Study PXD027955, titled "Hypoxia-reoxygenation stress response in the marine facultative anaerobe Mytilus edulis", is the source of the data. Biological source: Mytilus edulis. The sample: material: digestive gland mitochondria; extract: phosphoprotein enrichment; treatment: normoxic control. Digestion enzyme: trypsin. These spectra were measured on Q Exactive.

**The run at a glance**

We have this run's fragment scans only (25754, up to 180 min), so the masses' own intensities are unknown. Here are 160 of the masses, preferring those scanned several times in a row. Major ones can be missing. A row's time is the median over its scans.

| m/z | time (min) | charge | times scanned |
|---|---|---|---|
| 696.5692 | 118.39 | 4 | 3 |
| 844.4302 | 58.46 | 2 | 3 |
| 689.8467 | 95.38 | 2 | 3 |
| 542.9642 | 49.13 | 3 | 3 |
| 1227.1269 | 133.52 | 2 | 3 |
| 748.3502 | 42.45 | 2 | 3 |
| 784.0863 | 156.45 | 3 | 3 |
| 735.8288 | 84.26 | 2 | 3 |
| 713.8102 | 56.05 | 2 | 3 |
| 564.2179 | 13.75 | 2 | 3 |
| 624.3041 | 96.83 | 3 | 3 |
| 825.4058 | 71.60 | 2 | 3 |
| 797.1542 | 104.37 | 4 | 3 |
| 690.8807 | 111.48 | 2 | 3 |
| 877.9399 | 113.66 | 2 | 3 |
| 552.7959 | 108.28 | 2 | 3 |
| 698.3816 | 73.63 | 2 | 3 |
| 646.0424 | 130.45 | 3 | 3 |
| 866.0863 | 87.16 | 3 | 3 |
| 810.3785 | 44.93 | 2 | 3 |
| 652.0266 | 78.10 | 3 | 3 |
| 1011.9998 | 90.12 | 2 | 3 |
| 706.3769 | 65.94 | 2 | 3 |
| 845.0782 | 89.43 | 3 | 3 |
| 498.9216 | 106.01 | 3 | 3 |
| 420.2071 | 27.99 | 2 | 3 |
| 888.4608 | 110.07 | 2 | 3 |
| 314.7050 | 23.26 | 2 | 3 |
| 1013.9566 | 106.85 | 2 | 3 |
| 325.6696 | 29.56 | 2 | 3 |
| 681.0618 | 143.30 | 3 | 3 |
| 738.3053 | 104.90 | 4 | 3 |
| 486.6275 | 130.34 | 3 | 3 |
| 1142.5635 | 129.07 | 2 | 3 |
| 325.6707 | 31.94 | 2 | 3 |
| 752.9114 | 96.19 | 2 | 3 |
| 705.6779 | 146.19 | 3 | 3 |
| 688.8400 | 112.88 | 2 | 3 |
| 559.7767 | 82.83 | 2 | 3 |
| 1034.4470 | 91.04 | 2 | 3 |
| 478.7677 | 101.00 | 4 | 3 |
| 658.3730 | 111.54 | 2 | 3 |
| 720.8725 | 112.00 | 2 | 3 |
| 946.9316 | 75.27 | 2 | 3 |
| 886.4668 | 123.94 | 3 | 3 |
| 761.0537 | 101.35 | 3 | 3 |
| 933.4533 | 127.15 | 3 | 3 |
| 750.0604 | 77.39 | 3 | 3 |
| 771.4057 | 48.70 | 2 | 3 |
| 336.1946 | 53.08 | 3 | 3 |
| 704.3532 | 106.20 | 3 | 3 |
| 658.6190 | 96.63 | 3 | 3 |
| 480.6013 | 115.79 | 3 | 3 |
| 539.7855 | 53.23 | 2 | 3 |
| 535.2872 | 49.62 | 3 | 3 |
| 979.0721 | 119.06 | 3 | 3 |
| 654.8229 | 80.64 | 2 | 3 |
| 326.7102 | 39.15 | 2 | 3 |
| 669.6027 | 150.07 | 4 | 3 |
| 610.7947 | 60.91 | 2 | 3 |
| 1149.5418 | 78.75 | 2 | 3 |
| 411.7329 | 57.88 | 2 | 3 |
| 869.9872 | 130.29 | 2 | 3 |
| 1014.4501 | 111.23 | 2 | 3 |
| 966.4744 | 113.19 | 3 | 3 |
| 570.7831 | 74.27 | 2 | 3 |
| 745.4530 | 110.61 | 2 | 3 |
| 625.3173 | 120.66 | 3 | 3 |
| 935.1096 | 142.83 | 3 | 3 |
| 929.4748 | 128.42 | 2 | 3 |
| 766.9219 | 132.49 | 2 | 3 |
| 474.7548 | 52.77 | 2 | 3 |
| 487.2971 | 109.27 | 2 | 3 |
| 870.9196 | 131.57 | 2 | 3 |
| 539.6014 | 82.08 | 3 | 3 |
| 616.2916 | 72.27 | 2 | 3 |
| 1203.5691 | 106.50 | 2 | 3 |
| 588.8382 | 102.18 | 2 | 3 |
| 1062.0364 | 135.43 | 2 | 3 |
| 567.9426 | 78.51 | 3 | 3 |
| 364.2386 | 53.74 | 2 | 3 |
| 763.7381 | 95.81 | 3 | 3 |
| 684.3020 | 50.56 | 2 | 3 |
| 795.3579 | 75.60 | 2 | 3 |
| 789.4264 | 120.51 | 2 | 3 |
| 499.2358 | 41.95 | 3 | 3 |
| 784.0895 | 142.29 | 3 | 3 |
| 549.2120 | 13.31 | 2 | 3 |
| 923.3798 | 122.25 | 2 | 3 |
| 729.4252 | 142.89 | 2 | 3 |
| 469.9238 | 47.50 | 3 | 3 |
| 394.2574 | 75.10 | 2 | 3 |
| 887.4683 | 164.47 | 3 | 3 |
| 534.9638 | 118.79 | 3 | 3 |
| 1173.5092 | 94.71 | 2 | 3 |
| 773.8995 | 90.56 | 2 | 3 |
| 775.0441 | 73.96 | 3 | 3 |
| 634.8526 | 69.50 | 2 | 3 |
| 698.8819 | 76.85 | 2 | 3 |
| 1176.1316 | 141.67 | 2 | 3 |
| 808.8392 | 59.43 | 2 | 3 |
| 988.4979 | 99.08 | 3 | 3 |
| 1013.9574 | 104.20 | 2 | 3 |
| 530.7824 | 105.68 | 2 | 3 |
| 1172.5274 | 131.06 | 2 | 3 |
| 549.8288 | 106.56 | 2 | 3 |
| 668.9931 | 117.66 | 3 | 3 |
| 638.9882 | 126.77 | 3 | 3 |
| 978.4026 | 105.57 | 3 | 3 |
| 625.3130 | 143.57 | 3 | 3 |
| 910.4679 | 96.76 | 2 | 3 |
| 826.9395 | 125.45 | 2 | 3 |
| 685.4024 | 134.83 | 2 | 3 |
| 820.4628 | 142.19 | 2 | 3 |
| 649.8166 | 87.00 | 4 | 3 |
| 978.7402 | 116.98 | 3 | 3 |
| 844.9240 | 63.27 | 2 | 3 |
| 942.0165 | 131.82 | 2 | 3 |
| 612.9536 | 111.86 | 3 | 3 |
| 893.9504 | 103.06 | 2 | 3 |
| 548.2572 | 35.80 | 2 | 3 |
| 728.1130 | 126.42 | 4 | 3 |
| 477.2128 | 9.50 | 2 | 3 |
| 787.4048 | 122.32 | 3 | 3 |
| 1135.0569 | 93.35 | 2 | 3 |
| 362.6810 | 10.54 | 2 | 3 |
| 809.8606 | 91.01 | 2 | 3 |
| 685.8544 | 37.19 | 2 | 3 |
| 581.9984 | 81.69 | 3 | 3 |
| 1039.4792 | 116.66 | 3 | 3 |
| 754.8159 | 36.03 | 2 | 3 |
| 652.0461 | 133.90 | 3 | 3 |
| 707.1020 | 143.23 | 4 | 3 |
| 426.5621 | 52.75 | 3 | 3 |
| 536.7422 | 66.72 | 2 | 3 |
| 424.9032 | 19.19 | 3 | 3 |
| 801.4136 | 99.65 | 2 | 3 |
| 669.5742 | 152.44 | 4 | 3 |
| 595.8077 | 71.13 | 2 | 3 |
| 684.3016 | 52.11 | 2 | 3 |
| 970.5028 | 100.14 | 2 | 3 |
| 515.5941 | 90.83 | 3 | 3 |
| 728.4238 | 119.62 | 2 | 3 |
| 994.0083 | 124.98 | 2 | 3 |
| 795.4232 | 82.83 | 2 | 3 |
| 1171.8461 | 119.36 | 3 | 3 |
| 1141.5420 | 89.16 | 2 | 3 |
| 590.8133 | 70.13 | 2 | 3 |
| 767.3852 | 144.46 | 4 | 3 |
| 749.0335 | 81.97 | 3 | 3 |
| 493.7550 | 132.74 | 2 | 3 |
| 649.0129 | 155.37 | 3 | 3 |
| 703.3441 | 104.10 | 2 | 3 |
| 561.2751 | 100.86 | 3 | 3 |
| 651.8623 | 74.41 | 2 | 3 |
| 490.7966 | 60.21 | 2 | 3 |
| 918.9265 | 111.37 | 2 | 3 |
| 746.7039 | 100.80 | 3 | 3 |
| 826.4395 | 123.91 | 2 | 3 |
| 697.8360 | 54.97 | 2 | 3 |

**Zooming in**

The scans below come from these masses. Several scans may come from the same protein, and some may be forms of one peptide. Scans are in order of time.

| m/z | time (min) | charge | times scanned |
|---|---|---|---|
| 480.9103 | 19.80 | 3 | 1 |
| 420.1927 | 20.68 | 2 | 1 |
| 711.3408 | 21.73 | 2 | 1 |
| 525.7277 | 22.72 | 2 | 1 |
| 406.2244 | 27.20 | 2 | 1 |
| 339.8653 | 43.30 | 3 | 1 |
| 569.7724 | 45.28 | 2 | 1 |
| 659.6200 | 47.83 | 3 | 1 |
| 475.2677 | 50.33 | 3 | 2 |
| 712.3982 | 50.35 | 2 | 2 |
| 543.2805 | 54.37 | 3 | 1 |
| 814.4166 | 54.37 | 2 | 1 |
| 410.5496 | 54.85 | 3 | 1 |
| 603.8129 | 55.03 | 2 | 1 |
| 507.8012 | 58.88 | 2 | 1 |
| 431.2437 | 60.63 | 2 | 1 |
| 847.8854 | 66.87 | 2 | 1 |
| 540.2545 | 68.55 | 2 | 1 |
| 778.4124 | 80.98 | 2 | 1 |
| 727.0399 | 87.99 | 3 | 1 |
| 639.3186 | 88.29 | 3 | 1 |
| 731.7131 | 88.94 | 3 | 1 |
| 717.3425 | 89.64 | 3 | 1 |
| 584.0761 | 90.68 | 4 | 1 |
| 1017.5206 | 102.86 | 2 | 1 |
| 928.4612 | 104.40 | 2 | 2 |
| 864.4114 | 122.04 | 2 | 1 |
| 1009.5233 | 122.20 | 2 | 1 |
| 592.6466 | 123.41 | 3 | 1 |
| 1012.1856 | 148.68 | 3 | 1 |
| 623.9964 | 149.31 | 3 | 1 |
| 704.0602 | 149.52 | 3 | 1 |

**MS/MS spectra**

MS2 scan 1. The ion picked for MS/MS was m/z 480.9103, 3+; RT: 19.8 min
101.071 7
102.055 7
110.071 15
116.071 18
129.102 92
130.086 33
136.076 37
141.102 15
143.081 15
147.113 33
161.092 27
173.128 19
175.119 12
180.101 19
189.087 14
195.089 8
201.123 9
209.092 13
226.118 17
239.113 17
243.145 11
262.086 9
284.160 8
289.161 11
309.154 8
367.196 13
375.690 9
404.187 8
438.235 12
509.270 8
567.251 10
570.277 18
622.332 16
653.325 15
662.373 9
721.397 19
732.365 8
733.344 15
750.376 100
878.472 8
Fragment assignments: y1 +K 147.113, y3 +GY 367.196, y4 +A 438.235, y5 +A 509.270, y7 +GS 653.325, y8 +P 750.376, y8^2 375.690, y9 +K 878.472, y11^2 +M(ox)N 570.277, b2 +TS 189.087, y1-H2O 129.102, y1-NH3 130.086, y8-H2O 732.365, y8-NH3 733.344, b3-H2O 284.160, a2 161.092, internal AA 143.081, internal SL-CO 173.128, internal SL 201.123, internal NK 243.145, internal M(ox)N 262.086, imm Y 136.076
Peptide matches: {"TSLM(ox)NKPGSAAGYK": "very strong"}

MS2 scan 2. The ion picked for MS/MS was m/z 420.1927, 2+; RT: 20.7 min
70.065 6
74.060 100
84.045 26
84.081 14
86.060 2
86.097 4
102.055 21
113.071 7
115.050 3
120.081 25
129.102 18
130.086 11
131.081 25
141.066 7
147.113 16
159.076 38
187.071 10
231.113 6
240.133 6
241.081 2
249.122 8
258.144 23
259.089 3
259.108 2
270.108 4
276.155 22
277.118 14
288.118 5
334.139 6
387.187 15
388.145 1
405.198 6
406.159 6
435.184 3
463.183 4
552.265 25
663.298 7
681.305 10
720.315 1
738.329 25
Fragment assignments: y1 +K 147.113, y2 +E 276.155, y3 +E 405.198, y4 +F 552.265, y5 +E 681.305, y6 +G 738.329, b2 +TG 159.076, b3 +E 288.118, b4 +F 435.184, y1-H2O 129.102, y1-NH3 130.086, y2-H2O 258.144, y3-H2O 387.187, y5-H2O 663.298, y6-H2O 720.315, b2-H2O 141.066, b3-H2O 270.108, a1 74.060, a2 131.081, internal GE 187.071, internal EE-H2O 241.081, internal EF-CO 249.122, internal EE 259.089, internal EF-H2O 259.108, internal EF 277.118, internal GEF 334.139, internal EFE 406.159, internal GEFE 463.183, imm E-H2O 84.045, imm K-NH3 84.081, imm E 102.055, imm F 120.081
Peptide matches: {"TGEFEEK": "very strong"}

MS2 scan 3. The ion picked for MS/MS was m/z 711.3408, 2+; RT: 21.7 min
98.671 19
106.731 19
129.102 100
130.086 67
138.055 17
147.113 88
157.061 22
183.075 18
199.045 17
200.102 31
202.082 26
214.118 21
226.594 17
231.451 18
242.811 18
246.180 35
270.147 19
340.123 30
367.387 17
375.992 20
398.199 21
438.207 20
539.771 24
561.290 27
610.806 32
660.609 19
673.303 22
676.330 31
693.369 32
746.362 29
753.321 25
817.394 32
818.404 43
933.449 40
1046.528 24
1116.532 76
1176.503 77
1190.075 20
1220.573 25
Fragment assignments: y1 +K 147.113, y2 +V 246.180, y5 +GEE 561.290, y8 +DKE 933.449, y9 +L 1046.528, y11^2 +SS 610.806, b2 +SN 202.082, b11 1176.503, y1-H2O 129.102, y1-NH3 130.086, y6-NH3 673.303, y10-NH3 1116.532
Peptide matches: {"SNSSLDKEGEEVK": "very strong"}

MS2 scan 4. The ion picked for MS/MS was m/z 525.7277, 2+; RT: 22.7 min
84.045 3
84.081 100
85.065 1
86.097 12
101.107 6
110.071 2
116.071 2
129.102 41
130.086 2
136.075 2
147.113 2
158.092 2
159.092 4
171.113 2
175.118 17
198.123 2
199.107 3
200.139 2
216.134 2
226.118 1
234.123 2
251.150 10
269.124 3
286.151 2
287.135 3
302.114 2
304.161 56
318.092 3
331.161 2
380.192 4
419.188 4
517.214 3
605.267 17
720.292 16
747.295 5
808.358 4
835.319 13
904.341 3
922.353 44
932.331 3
Fragment assignments: y1 +R 175.118, y2 +E 304.161, y3 +D 419.188, y4 +W 605.267, y5 +D 720.292, y6 +D 835.319, y7 +S 922.353, b2 +KS 216.134, b3 +D 331.161, b6 +DWD 747.295, y1-NH3 158.092, y2-H2O 286.151, y2-NH3 287.135, y7-H2O 904.341, b2-H2O 198.123, b2-NH3 199.107, a1 101.107, prec-NH3^2 517.214, internal DW 302.114, internal SDD 318.092, imm E-H2O 84.045, imm K-NH3 84.081, imm W 159.092
Peptide matches: {"KSDDWDER": "very strong"}

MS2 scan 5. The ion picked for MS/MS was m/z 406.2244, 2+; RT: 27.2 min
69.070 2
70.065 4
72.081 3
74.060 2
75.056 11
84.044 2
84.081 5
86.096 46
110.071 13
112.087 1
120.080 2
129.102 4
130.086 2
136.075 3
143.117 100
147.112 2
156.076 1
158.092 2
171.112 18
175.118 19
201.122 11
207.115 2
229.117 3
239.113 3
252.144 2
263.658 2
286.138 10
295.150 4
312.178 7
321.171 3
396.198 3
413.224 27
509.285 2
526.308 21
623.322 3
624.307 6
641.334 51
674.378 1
Fragment assignments: y1 +R 175.118, y2 +H 312.178, y3 +T 413.224, y4 +I 526.308, y4^2 263.658, y5 +D 641.334, y5^2 321.171, b2 +GI 171.112, b3 +D 286.138, y1-NH3 158.092, y2-NH3 295.150, y3-NH3 396.198, y4-NH3 509.285, y5-H2O 623.322, y5-NH3 624.307, a2 143.117, internal ID-CO 201.122, internal ID 229.117, internal TH 239.113, imm T 74.060, imm L/I 86.096, imm H 110.071, imm R-NH3 112.087
Peptide matches: {"GIDITHR": "very strong"}

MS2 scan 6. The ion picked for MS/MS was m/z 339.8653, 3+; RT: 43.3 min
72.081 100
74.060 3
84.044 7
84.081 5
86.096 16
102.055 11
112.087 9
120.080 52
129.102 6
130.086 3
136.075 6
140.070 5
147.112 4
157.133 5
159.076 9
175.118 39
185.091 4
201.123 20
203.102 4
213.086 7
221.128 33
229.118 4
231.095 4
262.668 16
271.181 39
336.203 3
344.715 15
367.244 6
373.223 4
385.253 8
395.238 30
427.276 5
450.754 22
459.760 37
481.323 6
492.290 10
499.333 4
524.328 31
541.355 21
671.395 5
Fragment assignments: y1 +R 175.118, y4 +PLR 541.355, y4^2 271.181, y5^2 +F 344.715, y6^2 +T 395.238, y7^2 +E 459.760, b2 +VE 229.118, y3-NH3 427.276, y4-NH3 524.328, y4-NH3^2 262.668, y5-NH3 671.395, y5-NH3^2 336.203, y7-H2O^2 450.754, a2 201.123, internal ET-CO 203.102, internal ET-H2O 213.086, internal ET 231.095, internal PLR 367.244, imm V 72.081, imm T 74.060, imm E-H2O 84.044, imm L/I 86.096, imm E 102.055, imm R-NH3 112.087, imm F 120.080
Peptide matches: {"VETFPLRR": "very strong"}

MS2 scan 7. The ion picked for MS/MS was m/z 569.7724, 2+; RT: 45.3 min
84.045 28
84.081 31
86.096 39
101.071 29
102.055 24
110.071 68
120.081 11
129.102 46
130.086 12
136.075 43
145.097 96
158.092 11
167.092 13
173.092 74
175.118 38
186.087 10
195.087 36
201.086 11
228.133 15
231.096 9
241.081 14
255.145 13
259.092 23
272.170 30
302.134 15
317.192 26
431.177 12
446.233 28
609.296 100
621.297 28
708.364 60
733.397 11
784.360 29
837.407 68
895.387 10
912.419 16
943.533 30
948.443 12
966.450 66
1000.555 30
Fragment assignments: y1 +R 175.118, y3 +AA 317.192, y4 +E 446.233, y5 +Y 609.296, y6 +V 708.364, y7 +E 837.407, y8 +E 966.450, b2 +TA 173.092, b3 +E 302.134, b4 +E 431.177, y1-NH3 158.092, y8-H2O 948.443, a2 145.097, internal AE 201.086, internal EE-CO 231.096, internal EE-H2O 241.081, internal EE 259.092, imm E-H2O 84.045, imm E 102.055, imm Y 136.075
Peptide matches: {"TAEEVYEAAR": "very strong"}

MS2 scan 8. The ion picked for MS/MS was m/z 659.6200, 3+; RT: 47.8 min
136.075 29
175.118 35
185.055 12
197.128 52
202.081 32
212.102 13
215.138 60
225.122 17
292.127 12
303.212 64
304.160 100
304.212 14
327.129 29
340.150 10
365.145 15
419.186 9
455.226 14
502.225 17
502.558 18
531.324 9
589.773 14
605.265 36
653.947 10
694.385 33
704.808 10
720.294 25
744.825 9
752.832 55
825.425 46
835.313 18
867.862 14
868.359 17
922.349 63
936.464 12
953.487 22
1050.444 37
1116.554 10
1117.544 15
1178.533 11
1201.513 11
Against scan 4, the neutral mass is about 926.40 Da heavier. The peaks in common include scan 4's y1, y2, y3, y4, y5, y6 and y7.
Fragment assignments: y1 +R 175.118, y2 +E 304.160, y3 +D 419.186, y4 +W 605.265, y5 +D 720.294, y6 +D 835.313, y7 +S 922.349, y8 +K 1050.444, y9 +K 1178.533, y9^2 589.773, y12^2 +PND 752.832, y14^2 +DD 867.862, b2-H2O 225.122, b3-H2O 340.150, a2 215.138, prec-NH3^3 653.947, internal PN 212.102, internal DPN 327.129, internal PNDK 455.226, y14^2 isotope 868.359
Peptide matches: {"EIDDPNDKKSDDWDER": "very strong"}
Probably mixed in: SNYQMYIDKR (2+, m/z 659.32): b2 202.081, y2 303.212, b3 365.145, y4 531.324, y5 694.385, y6 825.425, y7 953.487

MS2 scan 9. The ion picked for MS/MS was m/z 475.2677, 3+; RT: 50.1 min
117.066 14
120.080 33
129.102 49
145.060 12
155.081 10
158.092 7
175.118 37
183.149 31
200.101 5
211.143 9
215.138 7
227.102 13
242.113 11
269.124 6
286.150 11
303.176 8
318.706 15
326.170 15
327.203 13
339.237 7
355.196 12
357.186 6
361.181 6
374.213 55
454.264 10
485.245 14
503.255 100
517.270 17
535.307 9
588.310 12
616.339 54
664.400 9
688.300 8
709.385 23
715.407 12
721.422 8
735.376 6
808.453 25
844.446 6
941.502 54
Fragment assignments: y1 +R 175.118, y2 +Q 303.176, y3 +A 374.213, y4 +E 503.255, y5 +L 616.339, y6 +V 715.407, y7 +E 844.446, y8 +P 941.502, b2 +SG 145.060, b3 +P 242.113, b4 +I 355.196, b7 +KPE 709.385, b8 +V 808.453, y1-NH3 158.092, y2-NH3 286.150, y3-NH3 357.186, y4-H2O 485.245, a2 117.066, a4 327.203, internal GP 155.081, internal PI-CO 183.149, internal AQ 200.101, internal PI 211.143, internal PE 227.102, internal PEV 326.170, internal PIK 339.237, internal KPEV 454.264, internal PIKPEV 664.400
Peptide matches: {"SGPIKPEVLEAQR": "very strong"}

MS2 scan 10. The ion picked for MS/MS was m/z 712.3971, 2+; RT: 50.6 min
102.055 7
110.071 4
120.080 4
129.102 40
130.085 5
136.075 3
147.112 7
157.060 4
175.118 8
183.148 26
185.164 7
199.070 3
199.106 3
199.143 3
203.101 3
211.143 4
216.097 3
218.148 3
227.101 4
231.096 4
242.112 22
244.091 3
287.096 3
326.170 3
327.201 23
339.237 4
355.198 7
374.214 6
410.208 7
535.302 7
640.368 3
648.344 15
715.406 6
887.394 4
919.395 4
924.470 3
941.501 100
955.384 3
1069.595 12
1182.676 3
The same neutral mass as scan 9, at another charge. Shared peaks include scan 9's b3, b4, y1, y3, y6 and y8.
Fragment assignments: y1 +R 175.118, y3 +AQ 374.214, y6 +VLE 715.406, y8 +PE 941.501, y9 +K 1069.595, y9^2 535.302, y10 +I 1182.676, y11^2 +P 640.368, b3 +SGP 242.112, b4 +I 355.198, y8-NH3 924.470, a4 327.201, internal PI-CO 183.148, internal PE-CO 199.106, internal PI 211.143, internal PE 227.101, internal PEV 326.170, internal PIK 339.237, imm E 102.055
Peptide matches: {"SGPIKPEVLEAQR": "very strong"}

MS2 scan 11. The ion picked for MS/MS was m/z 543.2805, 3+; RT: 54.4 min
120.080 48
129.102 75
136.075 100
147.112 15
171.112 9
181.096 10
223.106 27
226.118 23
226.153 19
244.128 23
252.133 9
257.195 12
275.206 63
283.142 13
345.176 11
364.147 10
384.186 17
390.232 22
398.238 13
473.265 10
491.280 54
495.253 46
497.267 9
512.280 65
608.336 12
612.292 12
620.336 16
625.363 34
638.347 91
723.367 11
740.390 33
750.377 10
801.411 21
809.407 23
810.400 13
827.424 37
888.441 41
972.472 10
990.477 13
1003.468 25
Fragment assignments: y1 +K 147.112, y2 +K 275.206, y3 +D 390.232, y4 +T 491.280, y5 +F 638.347, y6 +Y 801.411, y7 +S 888.441, y8 +D 1003.468, b2 +KP 226.153, b4 +TA 398.238, b5 +N 512.280, b6 +L 625.363, b7 +D 740.390, b8 +S 827.424, b9 +Y 990.477, y1-H2O 129.102, y2-H2O 257.195, y4-H2O 473.265, y5-H2O 620.336, b5-NH3 495.253, b6-NH3 608.336, b7-NH3 723.367, b8-H2O 809.407, b8-NH3 810.400, b9-H2O 972.472, internal DK 244.128, internal TDK 345.176, internal FTD 364.147, internal PTAN 384.186, internal PTANL 497.267, internal PTANLD 612.292, imm F 120.080, imm Y 136.075
Peptide matches: {"KPTANLDSYFTDKK": "very strong"}

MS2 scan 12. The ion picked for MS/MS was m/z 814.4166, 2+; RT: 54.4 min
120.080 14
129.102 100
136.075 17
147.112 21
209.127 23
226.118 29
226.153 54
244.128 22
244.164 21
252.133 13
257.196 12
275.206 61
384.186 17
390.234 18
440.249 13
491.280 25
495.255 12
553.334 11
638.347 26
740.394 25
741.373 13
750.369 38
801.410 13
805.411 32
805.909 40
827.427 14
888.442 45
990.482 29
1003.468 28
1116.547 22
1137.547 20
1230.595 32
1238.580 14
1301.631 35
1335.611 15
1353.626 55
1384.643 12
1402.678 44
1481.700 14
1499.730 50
The same neutral mass as scan 11, at another charge and at about the same time. Shared peaks include that scan's y1, y2, y3, y4, y5, y6, y7 and y8.
Fragment assignments: y1 +K 147.112, y2 +K 275.206, y3 +D 390.234, y4 +T 491.280, y5 +F 638.347, y6 +Y 801.410, y7 +S 888.442, y8 +D 1003.468, y9 +L 1116.547, y10 +N 1230.595, y11 +A 1301.631, y12 +T 1402.678, y13 +P 1499.730, y13^2 750.369, b2 +KP 226.153, b7 740.394, b8 +S 827.427, b9 +Y 990.482, b10 +F 1137.547, b12 +TD 1353.626, y1-H2O 129.102, y2-H2O 257.196, b2-NH3 209.127, b5-NH3 495.255, b12-H2O 1335.611, prec-H2O^2 805.411, prec-NH3^2 805.909, internal DK 244.128, internal PTAN 384.186, imm F 120.080, imm Y 136.075
Peptide matches: {"KPTANLDSYFTDKK": "very strong"}

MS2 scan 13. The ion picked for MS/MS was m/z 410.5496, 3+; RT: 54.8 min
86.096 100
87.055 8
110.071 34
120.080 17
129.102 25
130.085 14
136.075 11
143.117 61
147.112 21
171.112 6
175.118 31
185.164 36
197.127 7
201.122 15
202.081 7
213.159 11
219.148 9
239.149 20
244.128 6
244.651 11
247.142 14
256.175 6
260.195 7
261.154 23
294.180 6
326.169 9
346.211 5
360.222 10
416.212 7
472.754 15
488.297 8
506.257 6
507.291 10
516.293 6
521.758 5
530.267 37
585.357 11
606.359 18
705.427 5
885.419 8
Relative to scan 5, this peptide measures about 418.19 Da heavier. The peaks in common include that scan's b2 and y1. Shifted by that mass, divided by the ion's charge: that scan's y4^2 to 472.754 (y7^2 here), y5^2 to 530.267 (y8^2 here).
Fragment assignments: y1 +R 175.118, y6^2 416.212, y7^2 +I 472.754, y8^2 +D 530.267, b2 +GI 171.112, y8-NH3^2 521.758, a2 143.117, imm L/I 86.096, imm H 110.071, imm F 120.080
Peptide matches: {"GIDITHRFDR": "strong"}

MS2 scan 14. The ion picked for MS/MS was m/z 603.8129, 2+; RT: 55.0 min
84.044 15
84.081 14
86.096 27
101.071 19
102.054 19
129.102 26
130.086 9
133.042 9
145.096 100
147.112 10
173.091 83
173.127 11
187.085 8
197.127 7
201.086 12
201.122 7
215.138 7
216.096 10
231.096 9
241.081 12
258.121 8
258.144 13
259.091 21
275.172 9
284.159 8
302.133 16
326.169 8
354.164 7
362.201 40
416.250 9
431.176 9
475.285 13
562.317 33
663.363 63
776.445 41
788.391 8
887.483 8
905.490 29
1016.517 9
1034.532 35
Fragment assignments: y1 +K 147.112, y2 +Q 275.172, y3 +S 362.201, y4 +L 475.285, y5 +S 562.317, y6 +T 663.363, y7 +L 776.445, y8 +E 905.490, y9 +E 1034.532, b2 +TA 173.091, b3 +E 302.133, b4 +E 431.176, y1-H2O 129.102, y1-NH3 130.086, y2-NH3 258.144, y8-H2O 887.483, y9-H2O 1016.517, a2 145.096, internal SL-CO 173.127, internal LT-H2O 197.127, internal AE 201.086, internal SL 201.122, internal LT 215.138, internal SQ 216.096, internal EE-CO 231.096, internal EE-H2O 241.081, internal EE 259.091, imm E-H2O 84.044, imm K-NH3 84.081, imm L/I 86.096, imm Q 101.071, imm E 102.054
Peptide matches: {"TAEELTSLSQK": "very strong"}

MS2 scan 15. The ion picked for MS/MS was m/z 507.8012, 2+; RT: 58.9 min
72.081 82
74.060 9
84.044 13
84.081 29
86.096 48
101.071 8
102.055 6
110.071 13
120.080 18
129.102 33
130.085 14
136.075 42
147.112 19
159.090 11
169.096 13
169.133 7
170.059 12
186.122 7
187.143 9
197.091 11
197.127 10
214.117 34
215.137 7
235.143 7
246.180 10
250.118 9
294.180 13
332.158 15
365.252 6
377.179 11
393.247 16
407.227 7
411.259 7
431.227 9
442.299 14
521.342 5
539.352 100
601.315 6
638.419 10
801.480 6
Fragment assignments: y1 +K 147.112, y2 +V 246.180, y4 +PV 442.299, y5 +P 539.352, y6 +V 638.419, y7 +Y 801.480, b2 +VN 214.117, b3 +Y 377.179, y1-H2O 129.102, y1-NH3 130.085, b2-NH3 197.091, a2 186.122, internal VP-CO 169.133, internal VP 197.127, internal VPP 294.180, internal VPPV 393.247, imm V 72.081, imm K-NH3 84.081, imm Y 136.075
Peptide matches: {"VNYVPPVVK": "very strong"}

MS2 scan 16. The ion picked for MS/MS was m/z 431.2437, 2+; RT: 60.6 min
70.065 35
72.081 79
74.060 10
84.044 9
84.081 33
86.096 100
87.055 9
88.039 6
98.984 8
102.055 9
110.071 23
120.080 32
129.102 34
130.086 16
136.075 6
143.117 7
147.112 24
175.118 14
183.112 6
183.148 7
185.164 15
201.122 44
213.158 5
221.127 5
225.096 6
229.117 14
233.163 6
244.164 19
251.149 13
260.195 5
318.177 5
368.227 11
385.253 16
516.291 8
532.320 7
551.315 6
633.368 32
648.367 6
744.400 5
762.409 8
Against scan 6, the neutral mass is about 156.10 Da lighter. Recurring here: scan 6's b2 and y1. Moved by the same mass: scan 6's y4 to 385.253 (y3 here).
Fragment assignments: y1 +R 175.118, y3 +PL 385.253, y4 +F 532.320, y5 +T 633.368, y6 +E 762.409, b2 +VE 229.117, y3-NH3 368.227, y6-H2O 744.400, a2 201.122, imm P 70.065, imm V 72.081, imm T 74.060, imm E-H2O 84.044, imm L/I 86.096, imm E 102.055, imm F 120.080
Peptide matches: {"VETFPLR": "very strong"}

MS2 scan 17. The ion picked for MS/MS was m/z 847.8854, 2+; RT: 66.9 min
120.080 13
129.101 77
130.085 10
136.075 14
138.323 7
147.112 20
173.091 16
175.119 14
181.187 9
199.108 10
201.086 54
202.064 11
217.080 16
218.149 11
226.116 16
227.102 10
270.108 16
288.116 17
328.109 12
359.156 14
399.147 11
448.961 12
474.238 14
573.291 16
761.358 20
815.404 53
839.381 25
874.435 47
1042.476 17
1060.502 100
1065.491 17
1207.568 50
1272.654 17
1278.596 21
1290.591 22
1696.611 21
Fragment assignments: y1 +K 147.112, y5 573.291, y7 +GM 761.358, y8 +L 874.435, y10 +GE 1060.502, y11 +F 1207.568, y12 +A 1278.596, b2 +AE 201.086, b3 +S 288.116, y1-H2O 129.101, y1-NH3 130.085, y10-H2O 1042.476, b3-H2O 270.108, b4-H2O 399.147, a2 173.091, prec-NH3^2 839.381, internal ES 217.080, imm F 120.080
Peptide matches: {"AESEAFGELGMTTHSK": "very strong"}

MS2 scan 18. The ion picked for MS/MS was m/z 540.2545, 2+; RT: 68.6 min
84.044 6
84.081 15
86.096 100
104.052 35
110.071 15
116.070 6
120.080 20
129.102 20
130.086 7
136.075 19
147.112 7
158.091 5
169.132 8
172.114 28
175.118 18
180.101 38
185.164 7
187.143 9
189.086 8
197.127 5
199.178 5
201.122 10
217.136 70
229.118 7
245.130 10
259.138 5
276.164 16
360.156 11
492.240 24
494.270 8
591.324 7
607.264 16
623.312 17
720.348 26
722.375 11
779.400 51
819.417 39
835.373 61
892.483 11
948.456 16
Fragment assignments: y1 +R 175.118, y2 +T 276.164, y4 +SE 492.240, y5 +D 607.264, y6 +L 720.348, y7 +D 835.373, y8 +L 948.456, b2 +ML 245.130, b3 +D 360.156, y1-NH3 158.091, y2-NH3 259.138, a2 217.136, internal LD-CO 201.122, internal LD 229.118, imm E-H2O 84.044, imm L/I 86.096, imm M 104.052
Peptide matches: {"MLDLDSETR": "very strong"}

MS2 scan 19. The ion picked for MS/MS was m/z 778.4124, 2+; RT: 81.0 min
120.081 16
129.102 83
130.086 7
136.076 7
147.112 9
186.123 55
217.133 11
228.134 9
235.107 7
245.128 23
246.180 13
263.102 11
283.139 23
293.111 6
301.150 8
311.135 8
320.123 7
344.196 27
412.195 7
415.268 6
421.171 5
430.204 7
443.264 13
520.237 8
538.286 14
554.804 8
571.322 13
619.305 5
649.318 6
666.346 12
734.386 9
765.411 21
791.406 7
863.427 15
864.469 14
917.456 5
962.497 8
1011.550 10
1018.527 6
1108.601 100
Fragment assignments: y1 +K 147.112, y2 +V 246.180, y4 +YE 538.286, y5 +Q 666.346, y6 +V 765.411, y8 +FV 1011.550, y9 +P 1108.601, y9^2 554.804, b2 +FD 263.102, b3 +G 320.123, b7 791.406, b9 +VQ 1018.527, y1-H2O 129.102, y1-NH3 130.086, y5-NH3 649.318, b4-H2O 430.204, a2 235.107, internal GK 186.123, internal PF-CO 217.133, internal VQ 228.134, internal PF 245.128, internal YE 293.111, internal DGK 301.150, internal PFV 344.196, internal QYE 421.171, internal PFVV 443.264, internal VQYE 520.237, internal PFVVQ 571.322, internal PFVVQY 734.386, imm F 120.081, imm Y 136.076
Peptide matches: {"FDGKPFVVQYEVK": "very strong"}

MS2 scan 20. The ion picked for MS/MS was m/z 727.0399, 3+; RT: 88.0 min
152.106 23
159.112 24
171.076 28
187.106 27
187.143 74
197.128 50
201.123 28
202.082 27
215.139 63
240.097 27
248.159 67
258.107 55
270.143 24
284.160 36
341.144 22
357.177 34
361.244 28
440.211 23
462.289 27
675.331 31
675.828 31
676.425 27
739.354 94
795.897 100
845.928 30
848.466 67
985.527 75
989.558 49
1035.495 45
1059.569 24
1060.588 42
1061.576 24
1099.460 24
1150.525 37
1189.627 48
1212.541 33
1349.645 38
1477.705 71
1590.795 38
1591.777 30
Fragment assignments: y2 +TK 248.159, y3 +L 361.244, y4 +T 462.289, y6 +TL 676.425, y8 +GD 848.466, y9 +H 985.527, y11 +GF 1189.627, y12 +C(cam) 1349.645, y12^2 675.331, y14 +GA 1477.705, y14^2 739.354, y15 +L 1590.795, y15^2 795.897, b2 +LT 215.139, b2-H2O 197.128, b3-H2O 284.160, a2 187.143, internal TV 201.123, y12^2 isotope 675.828
Peptide matches: {"LTSSTVLGAC(cam)GFHGDTLTLTK": "very strong"}

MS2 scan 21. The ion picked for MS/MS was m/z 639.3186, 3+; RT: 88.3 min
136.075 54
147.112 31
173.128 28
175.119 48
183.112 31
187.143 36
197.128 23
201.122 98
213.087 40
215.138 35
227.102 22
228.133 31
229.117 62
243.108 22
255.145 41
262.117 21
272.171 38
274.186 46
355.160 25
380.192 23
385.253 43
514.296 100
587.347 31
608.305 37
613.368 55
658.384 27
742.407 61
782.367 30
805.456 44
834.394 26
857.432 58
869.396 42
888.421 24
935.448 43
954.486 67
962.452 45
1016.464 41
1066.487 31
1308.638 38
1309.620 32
Fragment assignments: y1 +R 175.119, y2 +P 272.171, y3 +I 385.253, y4 +E 514.296, y5 +V 613.368, y6 +E 742.407, y7 +D 857.432, y8 +P 954.486, y11 +PEQ 1308.638, b2 +LD 229.117, b5 +LEH 608.305, b7 +PE 834.394, b8 +Q 962.452, y2-NH3 255.145, a2 201.122, internal PD 213.087, internal PE 227.102, internal PEQ 355.160, internal LEH 380.192
Peptide matches: {"LDLEHPEQPDEVEIPR": "very strong"}

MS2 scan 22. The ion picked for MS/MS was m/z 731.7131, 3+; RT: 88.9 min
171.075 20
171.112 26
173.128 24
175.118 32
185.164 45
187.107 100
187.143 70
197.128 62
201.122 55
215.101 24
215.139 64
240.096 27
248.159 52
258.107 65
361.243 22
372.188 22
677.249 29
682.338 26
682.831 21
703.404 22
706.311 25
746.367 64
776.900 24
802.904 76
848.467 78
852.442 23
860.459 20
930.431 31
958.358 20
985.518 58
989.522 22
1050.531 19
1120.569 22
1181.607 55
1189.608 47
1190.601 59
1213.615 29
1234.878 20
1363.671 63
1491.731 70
Against scan 20, the neutral mass is about 14.02 Da heavier. Recurring here: that scan's b2, y2, y3, y8, y9 and y11. Moved by the same mass, divided by the ion's charge: that scan's y12 to 1363.671, y12^2 to 682.338, y14 to 1491.731, y14^2 to 746.367, y15^2 to 802.904.
Fragment assignments: y2 +TK 248.159, y3 +L 361.243, y8 848.467, y9 +H 985.518, y11 +GF 1189.608, y12 +C(pam) 1363.671, y12^2 682.338, y14 +GA 1491.731, y14^2 746.367, y15^2 +L 802.904, y16^2 +V 852.442, b2 +LT 215.139, b2-H2O 197.128, b12-H2O 1190.601, a2 187.143, internal LG 171.112, internal TV-CO 173.128, internal TV 201.122
Peptide matches: {"LTSSTVLGAC(pam)GFHGDTLTLTK": "moderate"}

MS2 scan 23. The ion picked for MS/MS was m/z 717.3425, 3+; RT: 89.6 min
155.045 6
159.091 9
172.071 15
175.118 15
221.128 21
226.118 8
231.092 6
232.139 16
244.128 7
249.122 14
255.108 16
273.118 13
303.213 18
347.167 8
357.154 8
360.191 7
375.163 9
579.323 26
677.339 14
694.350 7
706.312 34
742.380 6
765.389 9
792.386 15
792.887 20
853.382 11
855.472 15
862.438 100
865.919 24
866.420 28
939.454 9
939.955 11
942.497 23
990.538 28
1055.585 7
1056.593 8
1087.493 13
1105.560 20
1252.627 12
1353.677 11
Fragment assignments: y1 +R 175.118, y2 +K 303.213, y4 +FE 579.323, y5 +D 694.350, y6 +A 765.389, y7 +P 862.438, y8 +K 990.538, y9 +D 1105.560, y10 +F 1252.627, y11 +T 1353.677, y11^2 677.339, y13^2 +TE 792.386, y14^2 +F 865.919, y15^2 +F 939.454, b2 +GN 172.071, b3 +T 273.118, b2-NH3 155.045, b3-H2O 255.108, internal TF-CO 221.128, internal DK 244.128, internal TF 249.122, y13^2 isotope 792.887, y14^2 isotope 866.420, y15^2 isotope 939.955
Peptide matches: {"GNTFFTETFDKPADFEKR": "very strong"}

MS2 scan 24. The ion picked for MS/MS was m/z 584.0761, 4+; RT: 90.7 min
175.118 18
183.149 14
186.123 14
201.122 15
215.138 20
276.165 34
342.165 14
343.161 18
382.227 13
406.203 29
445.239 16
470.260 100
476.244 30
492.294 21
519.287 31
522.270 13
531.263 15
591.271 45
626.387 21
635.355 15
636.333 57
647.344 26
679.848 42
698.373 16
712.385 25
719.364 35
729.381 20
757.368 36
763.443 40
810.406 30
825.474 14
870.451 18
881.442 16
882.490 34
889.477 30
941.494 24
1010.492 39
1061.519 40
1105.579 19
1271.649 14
Fragment assignments: y1 +R 175.118, y2 +T 276.165, y4 +AE 476.244, y5 +D 591.271, y6 +K 719.364, y8 +GL 889.477, y8^2 445.239, y10 +GD 1061.519, y10^2 531.263, y12 +PL 1271.649, y12^2 636.333, y13^2 +S 679.848, y14^2 +V 729.381, b6 626.387, b7 +H 763.443, b7^2 382.227, internal LGDG 343.161
Peptide matches: {"KIGLVDHIVSPLGDGLKDAETR": "very strong"}

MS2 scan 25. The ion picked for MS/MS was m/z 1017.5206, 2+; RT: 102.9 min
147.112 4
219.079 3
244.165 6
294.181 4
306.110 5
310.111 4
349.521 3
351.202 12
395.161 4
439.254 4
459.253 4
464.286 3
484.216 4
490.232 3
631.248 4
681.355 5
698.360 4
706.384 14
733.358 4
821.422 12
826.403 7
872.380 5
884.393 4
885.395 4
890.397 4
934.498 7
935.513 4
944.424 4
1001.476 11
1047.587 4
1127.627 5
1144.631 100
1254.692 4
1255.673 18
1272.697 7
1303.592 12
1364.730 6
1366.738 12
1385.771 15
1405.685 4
Fragment assignments: y1 +K 147.112, y2 +F 294.181, y3 +G 351.202, y4 +I 464.286, y6 +NQ 706.384, y7 +D 821.422, y8 +L 934.498, y9 +L 1047.587, y10 +P 1144.631, y11 +Q 1272.697, y12 +L 1385.771, b10 890.397, y10-NH3 1127.627, y11-H2O 1254.692, y11-NH3 1255.673, b7-H2O 484.216, b8-H2O 631.248, b10-CH4SO 826.403, b10-H2O 872.380, internal AM(ox) 219.079, internal SAM(ox) 306.110, internal PLLD 439.254, internal PLLDNQ 681.355
Peptide matches: {"AGGSASAM(ox)LQPLLDNQIGFK": "very strong"}

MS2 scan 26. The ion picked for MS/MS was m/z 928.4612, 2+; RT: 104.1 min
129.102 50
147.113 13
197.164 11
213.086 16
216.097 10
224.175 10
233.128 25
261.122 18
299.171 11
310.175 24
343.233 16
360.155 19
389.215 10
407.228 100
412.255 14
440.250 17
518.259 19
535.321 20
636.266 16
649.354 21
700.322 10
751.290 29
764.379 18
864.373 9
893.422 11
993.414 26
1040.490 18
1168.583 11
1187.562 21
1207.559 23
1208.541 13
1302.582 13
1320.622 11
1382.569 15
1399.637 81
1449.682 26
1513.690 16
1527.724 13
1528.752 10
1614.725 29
Fragment assignments: y1 +K 147.113, y2 +Y 310.175, y3 +P 407.228, y5 +LE 649.354, y6 +D 764.379, y7 +E 893.422, y8 +F 1040.490, y9 +F 1187.562, y10 +D 1302.582, y11 +P 1399.637, y11^2 700.322, y12 +N 1513.690, y13 +T 1614.725, b3 +KIT 343.233, b10 1207.559, b12 +LE 1449.682, y1-H2O 129.102, y3-H2O 389.215, y4-H2O 518.259, b2-H2O 224.175, b4-NH3 440.250, internal PD 213.086, internal TN 216.097, internal PY-CO 233.128, internal PY 261.122, internal PDF 360.155, internal PDFFE 636.266, internal PDFFED 751.290
Peptide matches: {"KITNPDFFEDLEPYK": "very strong"}

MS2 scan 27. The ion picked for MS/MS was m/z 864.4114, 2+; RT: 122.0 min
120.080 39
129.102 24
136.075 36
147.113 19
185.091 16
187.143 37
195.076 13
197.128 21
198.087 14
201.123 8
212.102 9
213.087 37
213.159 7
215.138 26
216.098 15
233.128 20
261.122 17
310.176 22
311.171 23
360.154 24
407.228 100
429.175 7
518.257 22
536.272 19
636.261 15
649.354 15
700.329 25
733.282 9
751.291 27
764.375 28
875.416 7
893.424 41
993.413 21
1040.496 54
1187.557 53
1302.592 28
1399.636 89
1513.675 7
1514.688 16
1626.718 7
Against scan 26, this peptide measures about 128.10 Da lighter. The peaks in common include scan 26's y6, y7, y8, y9, y10, y11, y11^2 and y12. Moved by the same mass: scan 26's b3 to 215.138 (b2 here).
Fragment assignments: y1 +K 147.113, y2 +Y 310.176, y3 +P 407.228, y4 +E 536.272, y5 +L 649.354, y6 +D 764.375, y7 +E 893.424, y8 +F 1040.496, y9 +F 1187.557, y10 +D 1302.592, y11 +P 1399.636, y11^2 700.329, y12 +N 1513.675, b2 +IT 215.138, y1-H2O 129.102, y4-H2O 518.257, y7-H2O 875.416, b2-H2O 197.128, b3-H2O 311.171, a2 187.143, internal PD-CO 185.091, internal TN-H2O 198.087, internal NP 212.102, internal PD 213.087, internal TN 216.098, internal PY-CO 233.128, internal PY 261.122, internal PDF 360.154, internal PDFFE 636.261, internal PDFFED 751.291, imm F 120.080, imm Y 136.075
Peptide matches: {"ITNPDFFEDLEPYK": "very strong"}

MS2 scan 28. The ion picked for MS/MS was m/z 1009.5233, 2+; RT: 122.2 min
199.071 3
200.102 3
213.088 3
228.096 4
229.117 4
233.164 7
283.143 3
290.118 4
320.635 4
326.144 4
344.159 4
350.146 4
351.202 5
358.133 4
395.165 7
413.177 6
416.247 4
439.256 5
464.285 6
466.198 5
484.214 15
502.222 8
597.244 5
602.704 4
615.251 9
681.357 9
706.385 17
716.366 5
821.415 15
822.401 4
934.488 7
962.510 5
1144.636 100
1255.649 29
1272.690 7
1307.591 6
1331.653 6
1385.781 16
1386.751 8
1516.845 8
Relative to scan 25, this peptide measures about 15.99 Da lighter. Shared peaks include scan 25's y3, y4, y6, y7, y8, y10, y11 and y12.
Fragment assignments: y3 +GFK 351.202, y4 +I 464.285, y6 +NQ 706.385, y7 +D 821.415, y8 +L 934.488, y10 +PL 1144.636, y11 +Q 1272.690, y12 +L 1385.781, b5 344.159, b7 +SA 502.222, y11-NH3 1255.649, b5-H2O 326.144, b6-H2O 413.177, b7-H2O 484.214, b8-H2O 615.251, internal LD 229.117, internal SAM 290.118, internal DNQ 358.133, internal PLLD 439.256, internal PLLDNQ 681.357
Peptide matches: {"AGGSASAMLQPLLDNQIGFK": "very strong"}

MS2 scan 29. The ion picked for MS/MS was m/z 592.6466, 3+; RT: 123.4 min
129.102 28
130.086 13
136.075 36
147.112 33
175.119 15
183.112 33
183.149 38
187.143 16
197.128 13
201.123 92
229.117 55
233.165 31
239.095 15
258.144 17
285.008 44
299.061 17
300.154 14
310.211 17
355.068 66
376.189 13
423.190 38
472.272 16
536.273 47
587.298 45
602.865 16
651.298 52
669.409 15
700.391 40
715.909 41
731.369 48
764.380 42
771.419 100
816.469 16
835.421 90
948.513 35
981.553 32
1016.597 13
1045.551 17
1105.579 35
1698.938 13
Fragment assignments: y1 +K 147.112, y3 +M(ox)E 423.190, y4 +L 536.273, y5 +D 651.298, y6 +I 764.380, y7 +A 835.421, y8 +L 948.513, y9 +P 1045.551, b2 +EV 229.117, b3 +F 376.189, b7 731.369, y1-H2O 129.102, y1-NH3 130.086, y2-H2O 258.144, y4-CH4SO 472.272, y5-CH4SO 587.298, y7-CH4SO 771.419, y9-CH4SO 981.553, a2 201.123, internal AID 300.154
Peptide matches: {"EVFIGANPLAIDLM(ox)EK": "very strong"}

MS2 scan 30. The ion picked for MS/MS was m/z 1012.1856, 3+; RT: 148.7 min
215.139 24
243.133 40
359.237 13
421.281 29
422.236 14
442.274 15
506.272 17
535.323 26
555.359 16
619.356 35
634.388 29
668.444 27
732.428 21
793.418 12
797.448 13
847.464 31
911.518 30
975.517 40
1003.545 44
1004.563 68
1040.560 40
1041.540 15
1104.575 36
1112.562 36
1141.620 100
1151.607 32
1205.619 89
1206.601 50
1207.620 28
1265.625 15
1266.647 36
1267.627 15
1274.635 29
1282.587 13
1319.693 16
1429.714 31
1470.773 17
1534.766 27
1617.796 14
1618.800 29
Fragment assignments: y3 +ALR 359.237, y4 +M(ox) 506.272, y5 +L 619.356, y6 +I 732.428, y7 +D 847.464, y8 +Q 975.517, y9 +E 1104.575, y10 +T 1205.619, y13 +DTI 1534.766, b4 422.236, b5 +I 535.323, b6 +V 634.388, b7 +Y 797.448, b10 +DEA 1112.562, y4-CH4SO 442.274, y5-CH4SO 555.359, y6-CH4SO 668.444, y9-CH4SO 1040.560, y10-CH4SO 1141.620, y13-CH4SO 1470.773, internal PPII 421.281
Peptide matches: {"NPPIIVYDEATSSLDTITEQDILM(ox)ALR": "very strong"}

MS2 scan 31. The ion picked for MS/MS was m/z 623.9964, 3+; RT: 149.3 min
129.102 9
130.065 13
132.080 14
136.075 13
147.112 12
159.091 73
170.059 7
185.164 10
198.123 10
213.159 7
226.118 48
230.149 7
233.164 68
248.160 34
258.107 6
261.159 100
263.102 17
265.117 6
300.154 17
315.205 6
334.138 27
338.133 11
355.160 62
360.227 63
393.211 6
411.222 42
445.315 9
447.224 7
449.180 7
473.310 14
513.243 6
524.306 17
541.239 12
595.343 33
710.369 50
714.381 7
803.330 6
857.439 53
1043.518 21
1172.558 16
Fragment assignments: y1 +K 147.112, y2 +N 261.159, y3 +V 360.227, y4 +L 473.310, y1-H2O 129.102
Peptide matches: {"KC(cam)DNVQAIEEIPLVNK": "moderate"}

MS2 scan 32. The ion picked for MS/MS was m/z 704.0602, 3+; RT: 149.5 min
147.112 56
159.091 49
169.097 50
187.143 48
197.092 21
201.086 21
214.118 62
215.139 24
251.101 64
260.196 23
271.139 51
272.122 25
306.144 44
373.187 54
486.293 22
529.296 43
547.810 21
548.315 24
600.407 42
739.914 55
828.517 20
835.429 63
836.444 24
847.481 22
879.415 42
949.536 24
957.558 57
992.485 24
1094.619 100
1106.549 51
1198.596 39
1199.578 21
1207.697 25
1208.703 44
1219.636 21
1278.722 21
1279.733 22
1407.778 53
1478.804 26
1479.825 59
Fragment assignments: y1 +K 147.112, y2 +I 260.196, y3^2 +L 187.143, y5 +LN 600.407, y7 +EV 828.517, y8 +E 957.558, y9 +H 1094.619, y9^2 547.810, y10 +I 1207.697, y11 +A 1278.722, y12 +E 1407.778, y13 +A 1478.804, y13^2 739.914, b2 +VN 214.118, b3 +G 271.139, b2-NH3 197.092, internal AE 201.086, internal TI 215.139, internal AEA 272.122, internal GFT 306.144, y9^2 isotope 548.315, y11 isotope 1279.733
Peptide matches: {"VNGFTIAEAIHEEVLNLIK": "strong"}

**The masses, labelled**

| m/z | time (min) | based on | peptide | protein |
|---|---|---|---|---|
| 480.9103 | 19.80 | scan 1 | TSLM(ox)NKPGSAAGYK | enoyl-CoA hydratase (A0A8S3RDS9) |
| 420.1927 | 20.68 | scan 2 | TGEFEEK | CANX (A0A8S3U3S3) |
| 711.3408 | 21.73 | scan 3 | SNSSLDKEGEEVK | USH1C (A0A8S3TXQ9) |
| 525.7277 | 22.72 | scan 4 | KSDDWDER | CANX (A0A8S3U3S3) |
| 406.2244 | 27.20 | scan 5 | GIDITHR | RP-L18e (A0A8S3Q5A9) |
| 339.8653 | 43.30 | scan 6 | VETFPLRR | Proteasome subunit beta (A0A8S3QZD1) |
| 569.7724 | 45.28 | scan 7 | TAEEVYEAAR | Iron-sulfur clusters transporter ABCB7, mitochondrial (A0A8S3R156) |
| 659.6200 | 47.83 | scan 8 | EIDDPNDKKSDDWDER | CANX (A0A8S3U3S3) |
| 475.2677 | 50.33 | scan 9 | SGPIKPEVLEAQR | CANX (A0A8S3U3S3) |
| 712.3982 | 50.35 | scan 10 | SGPIKPEVLEAQR | CANX (A0A8S3U3S3) |
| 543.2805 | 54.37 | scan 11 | KPTANLDSYFTDKK | CANX (A0A8S3U3S3) |
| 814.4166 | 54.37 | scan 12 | KPTANLDSYFTDKK | CANX (A0A8S3U3S3) |
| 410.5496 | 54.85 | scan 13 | GIDITHRFDR | RP-L18e (A0A8S3Q5A9) |
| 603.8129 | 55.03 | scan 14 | TAEELTSLSQK | enoyl-CoA hydratase (A0A8S3RDS9) |
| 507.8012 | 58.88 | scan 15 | VNYVPPVVK | CANX (A0A8S3U3S3) |
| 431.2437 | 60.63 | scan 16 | VETFPLR | Proteasome subunit beta (A0A8S3QZD1) |
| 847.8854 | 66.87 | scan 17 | AESEAFGELGMTTHSK | enoyl-CoA hydratase (A0A8S3RDS9) |
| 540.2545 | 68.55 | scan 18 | MLDLDSETR | mitogen-activated protein kinase (A0A8S3TJ04) |
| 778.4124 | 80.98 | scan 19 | FDGKPFVVQYEVK | CANX (A0A8S3U3S3) |
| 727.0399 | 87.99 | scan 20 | LTSSTVLGAC(cam)GFHGDTLTLTK | Proteasome subunit beta (A0A8S3QZD1) |
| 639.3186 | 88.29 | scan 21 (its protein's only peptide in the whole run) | LDLEHPEQPDEVEIPR | Vacuolar protein sorting-associated protein 18 homolog (A0A8S3Q210) (rests on one peptide) |
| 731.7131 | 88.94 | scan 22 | LTSSTVLGAC(pam)GFHGDTLTLTK (uncertain) | Proteasome subunit beta (A0A8S3QZD1), if the peptide is right |
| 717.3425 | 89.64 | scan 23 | GNTFFTETFDKPADFEKR | CANX (A0A8S3U3S3) |
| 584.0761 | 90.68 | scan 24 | KIGLVDHIVSPLGDGLKDAETR | enoyl-CoA hydratase (A0A8S3RDS9) |
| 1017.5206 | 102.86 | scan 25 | AGGSASAM(ox)LQPLLDNQIGFK | Proteasome subunit beta (A0A8S3QZD1) |
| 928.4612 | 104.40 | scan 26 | KITNPDFFEDLEPYK | CANX (A0A8S3U3S3) |
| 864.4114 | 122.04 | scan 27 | ITNPDFFEDLEPYK | CANX (A0A8S3U3S3) |
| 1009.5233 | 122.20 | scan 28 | AGGSASAMLQPLLDNQIGFK | Proteasome subunit beta (A0A8S3QZD1) |
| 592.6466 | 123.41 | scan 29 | EVFIGANPLAIDLM(ox)EK | mitogen-activated protein kinase (A0A8S3TJ04) |
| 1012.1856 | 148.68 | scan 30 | NPPIIVYDEATSSLDTITEQDILM(ox)ALR | Iron-sulfur clusters transporter ABCB7, mitochondrial (A0A8S3R156) |
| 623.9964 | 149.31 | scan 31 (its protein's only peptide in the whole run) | KC(cam)DNVQAIEEIPLVNK (uncertain) | TRIM56 (A0A8S3QBT2), if the peptide is right (rests on one peptide) |
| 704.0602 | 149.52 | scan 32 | VNGFTIAEAIHEEVLNLIK | USH1C (A0A8S3TXQ9) |

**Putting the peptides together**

- Scans 1, 14, 17 and 24: 4 peptides of enoyl-CoA hydratase (MEDL_21747, A0A8S3RDS9). These scans cover residues 111-121, 213-234 and 309-338 of its 722 residues.
- Scans 2, 4, 8, 9, 10, 11, 12, 15, 19, 23, 26 and 27: 10 peptides of CANX (MEDL_52461, A0A8S3U3S3). These scans cover residues 48-74, 152-164, 222-228, 232-245, 286-301, 414-428 and 514-526 of its 605 residues.
- Scans 3 and 32: 2 peptides of USH1C (MEDL_51207, A0A8S3TXQ9). These scans cover residues 138-156 and 203-215 of its 349 residues.
- Scans 5 and 13: 2 peptides of RP-L18e (MEDL_7091, A0A8S3Q5A9). These scans cover residues 2-11 of its 188 residues.
- Scans 6, 16, 20, 25 and 28: 4 peptides of Proteasome subunit beta (MEDL_14740, A0A8S3QZD1). These scans cover residues 66-86, 157-176 and 225-232 of its 233 residues. Scan 22 may belong here too.
- Scans 7 and 30: 2 peptides of Iron-sulfur clusters transporter ABCB7, mitochondrial (MEDL_13604, A0A8S3R156). These scans cover residues 482-491 and 521-547 of its 635 residues.
- Scans 18 and 29: 2 peptides of mitogen-activated protein kinase (MEDL_46140, A0A8S3TJ04). These scans cover residues 273-297 of its 352 residues.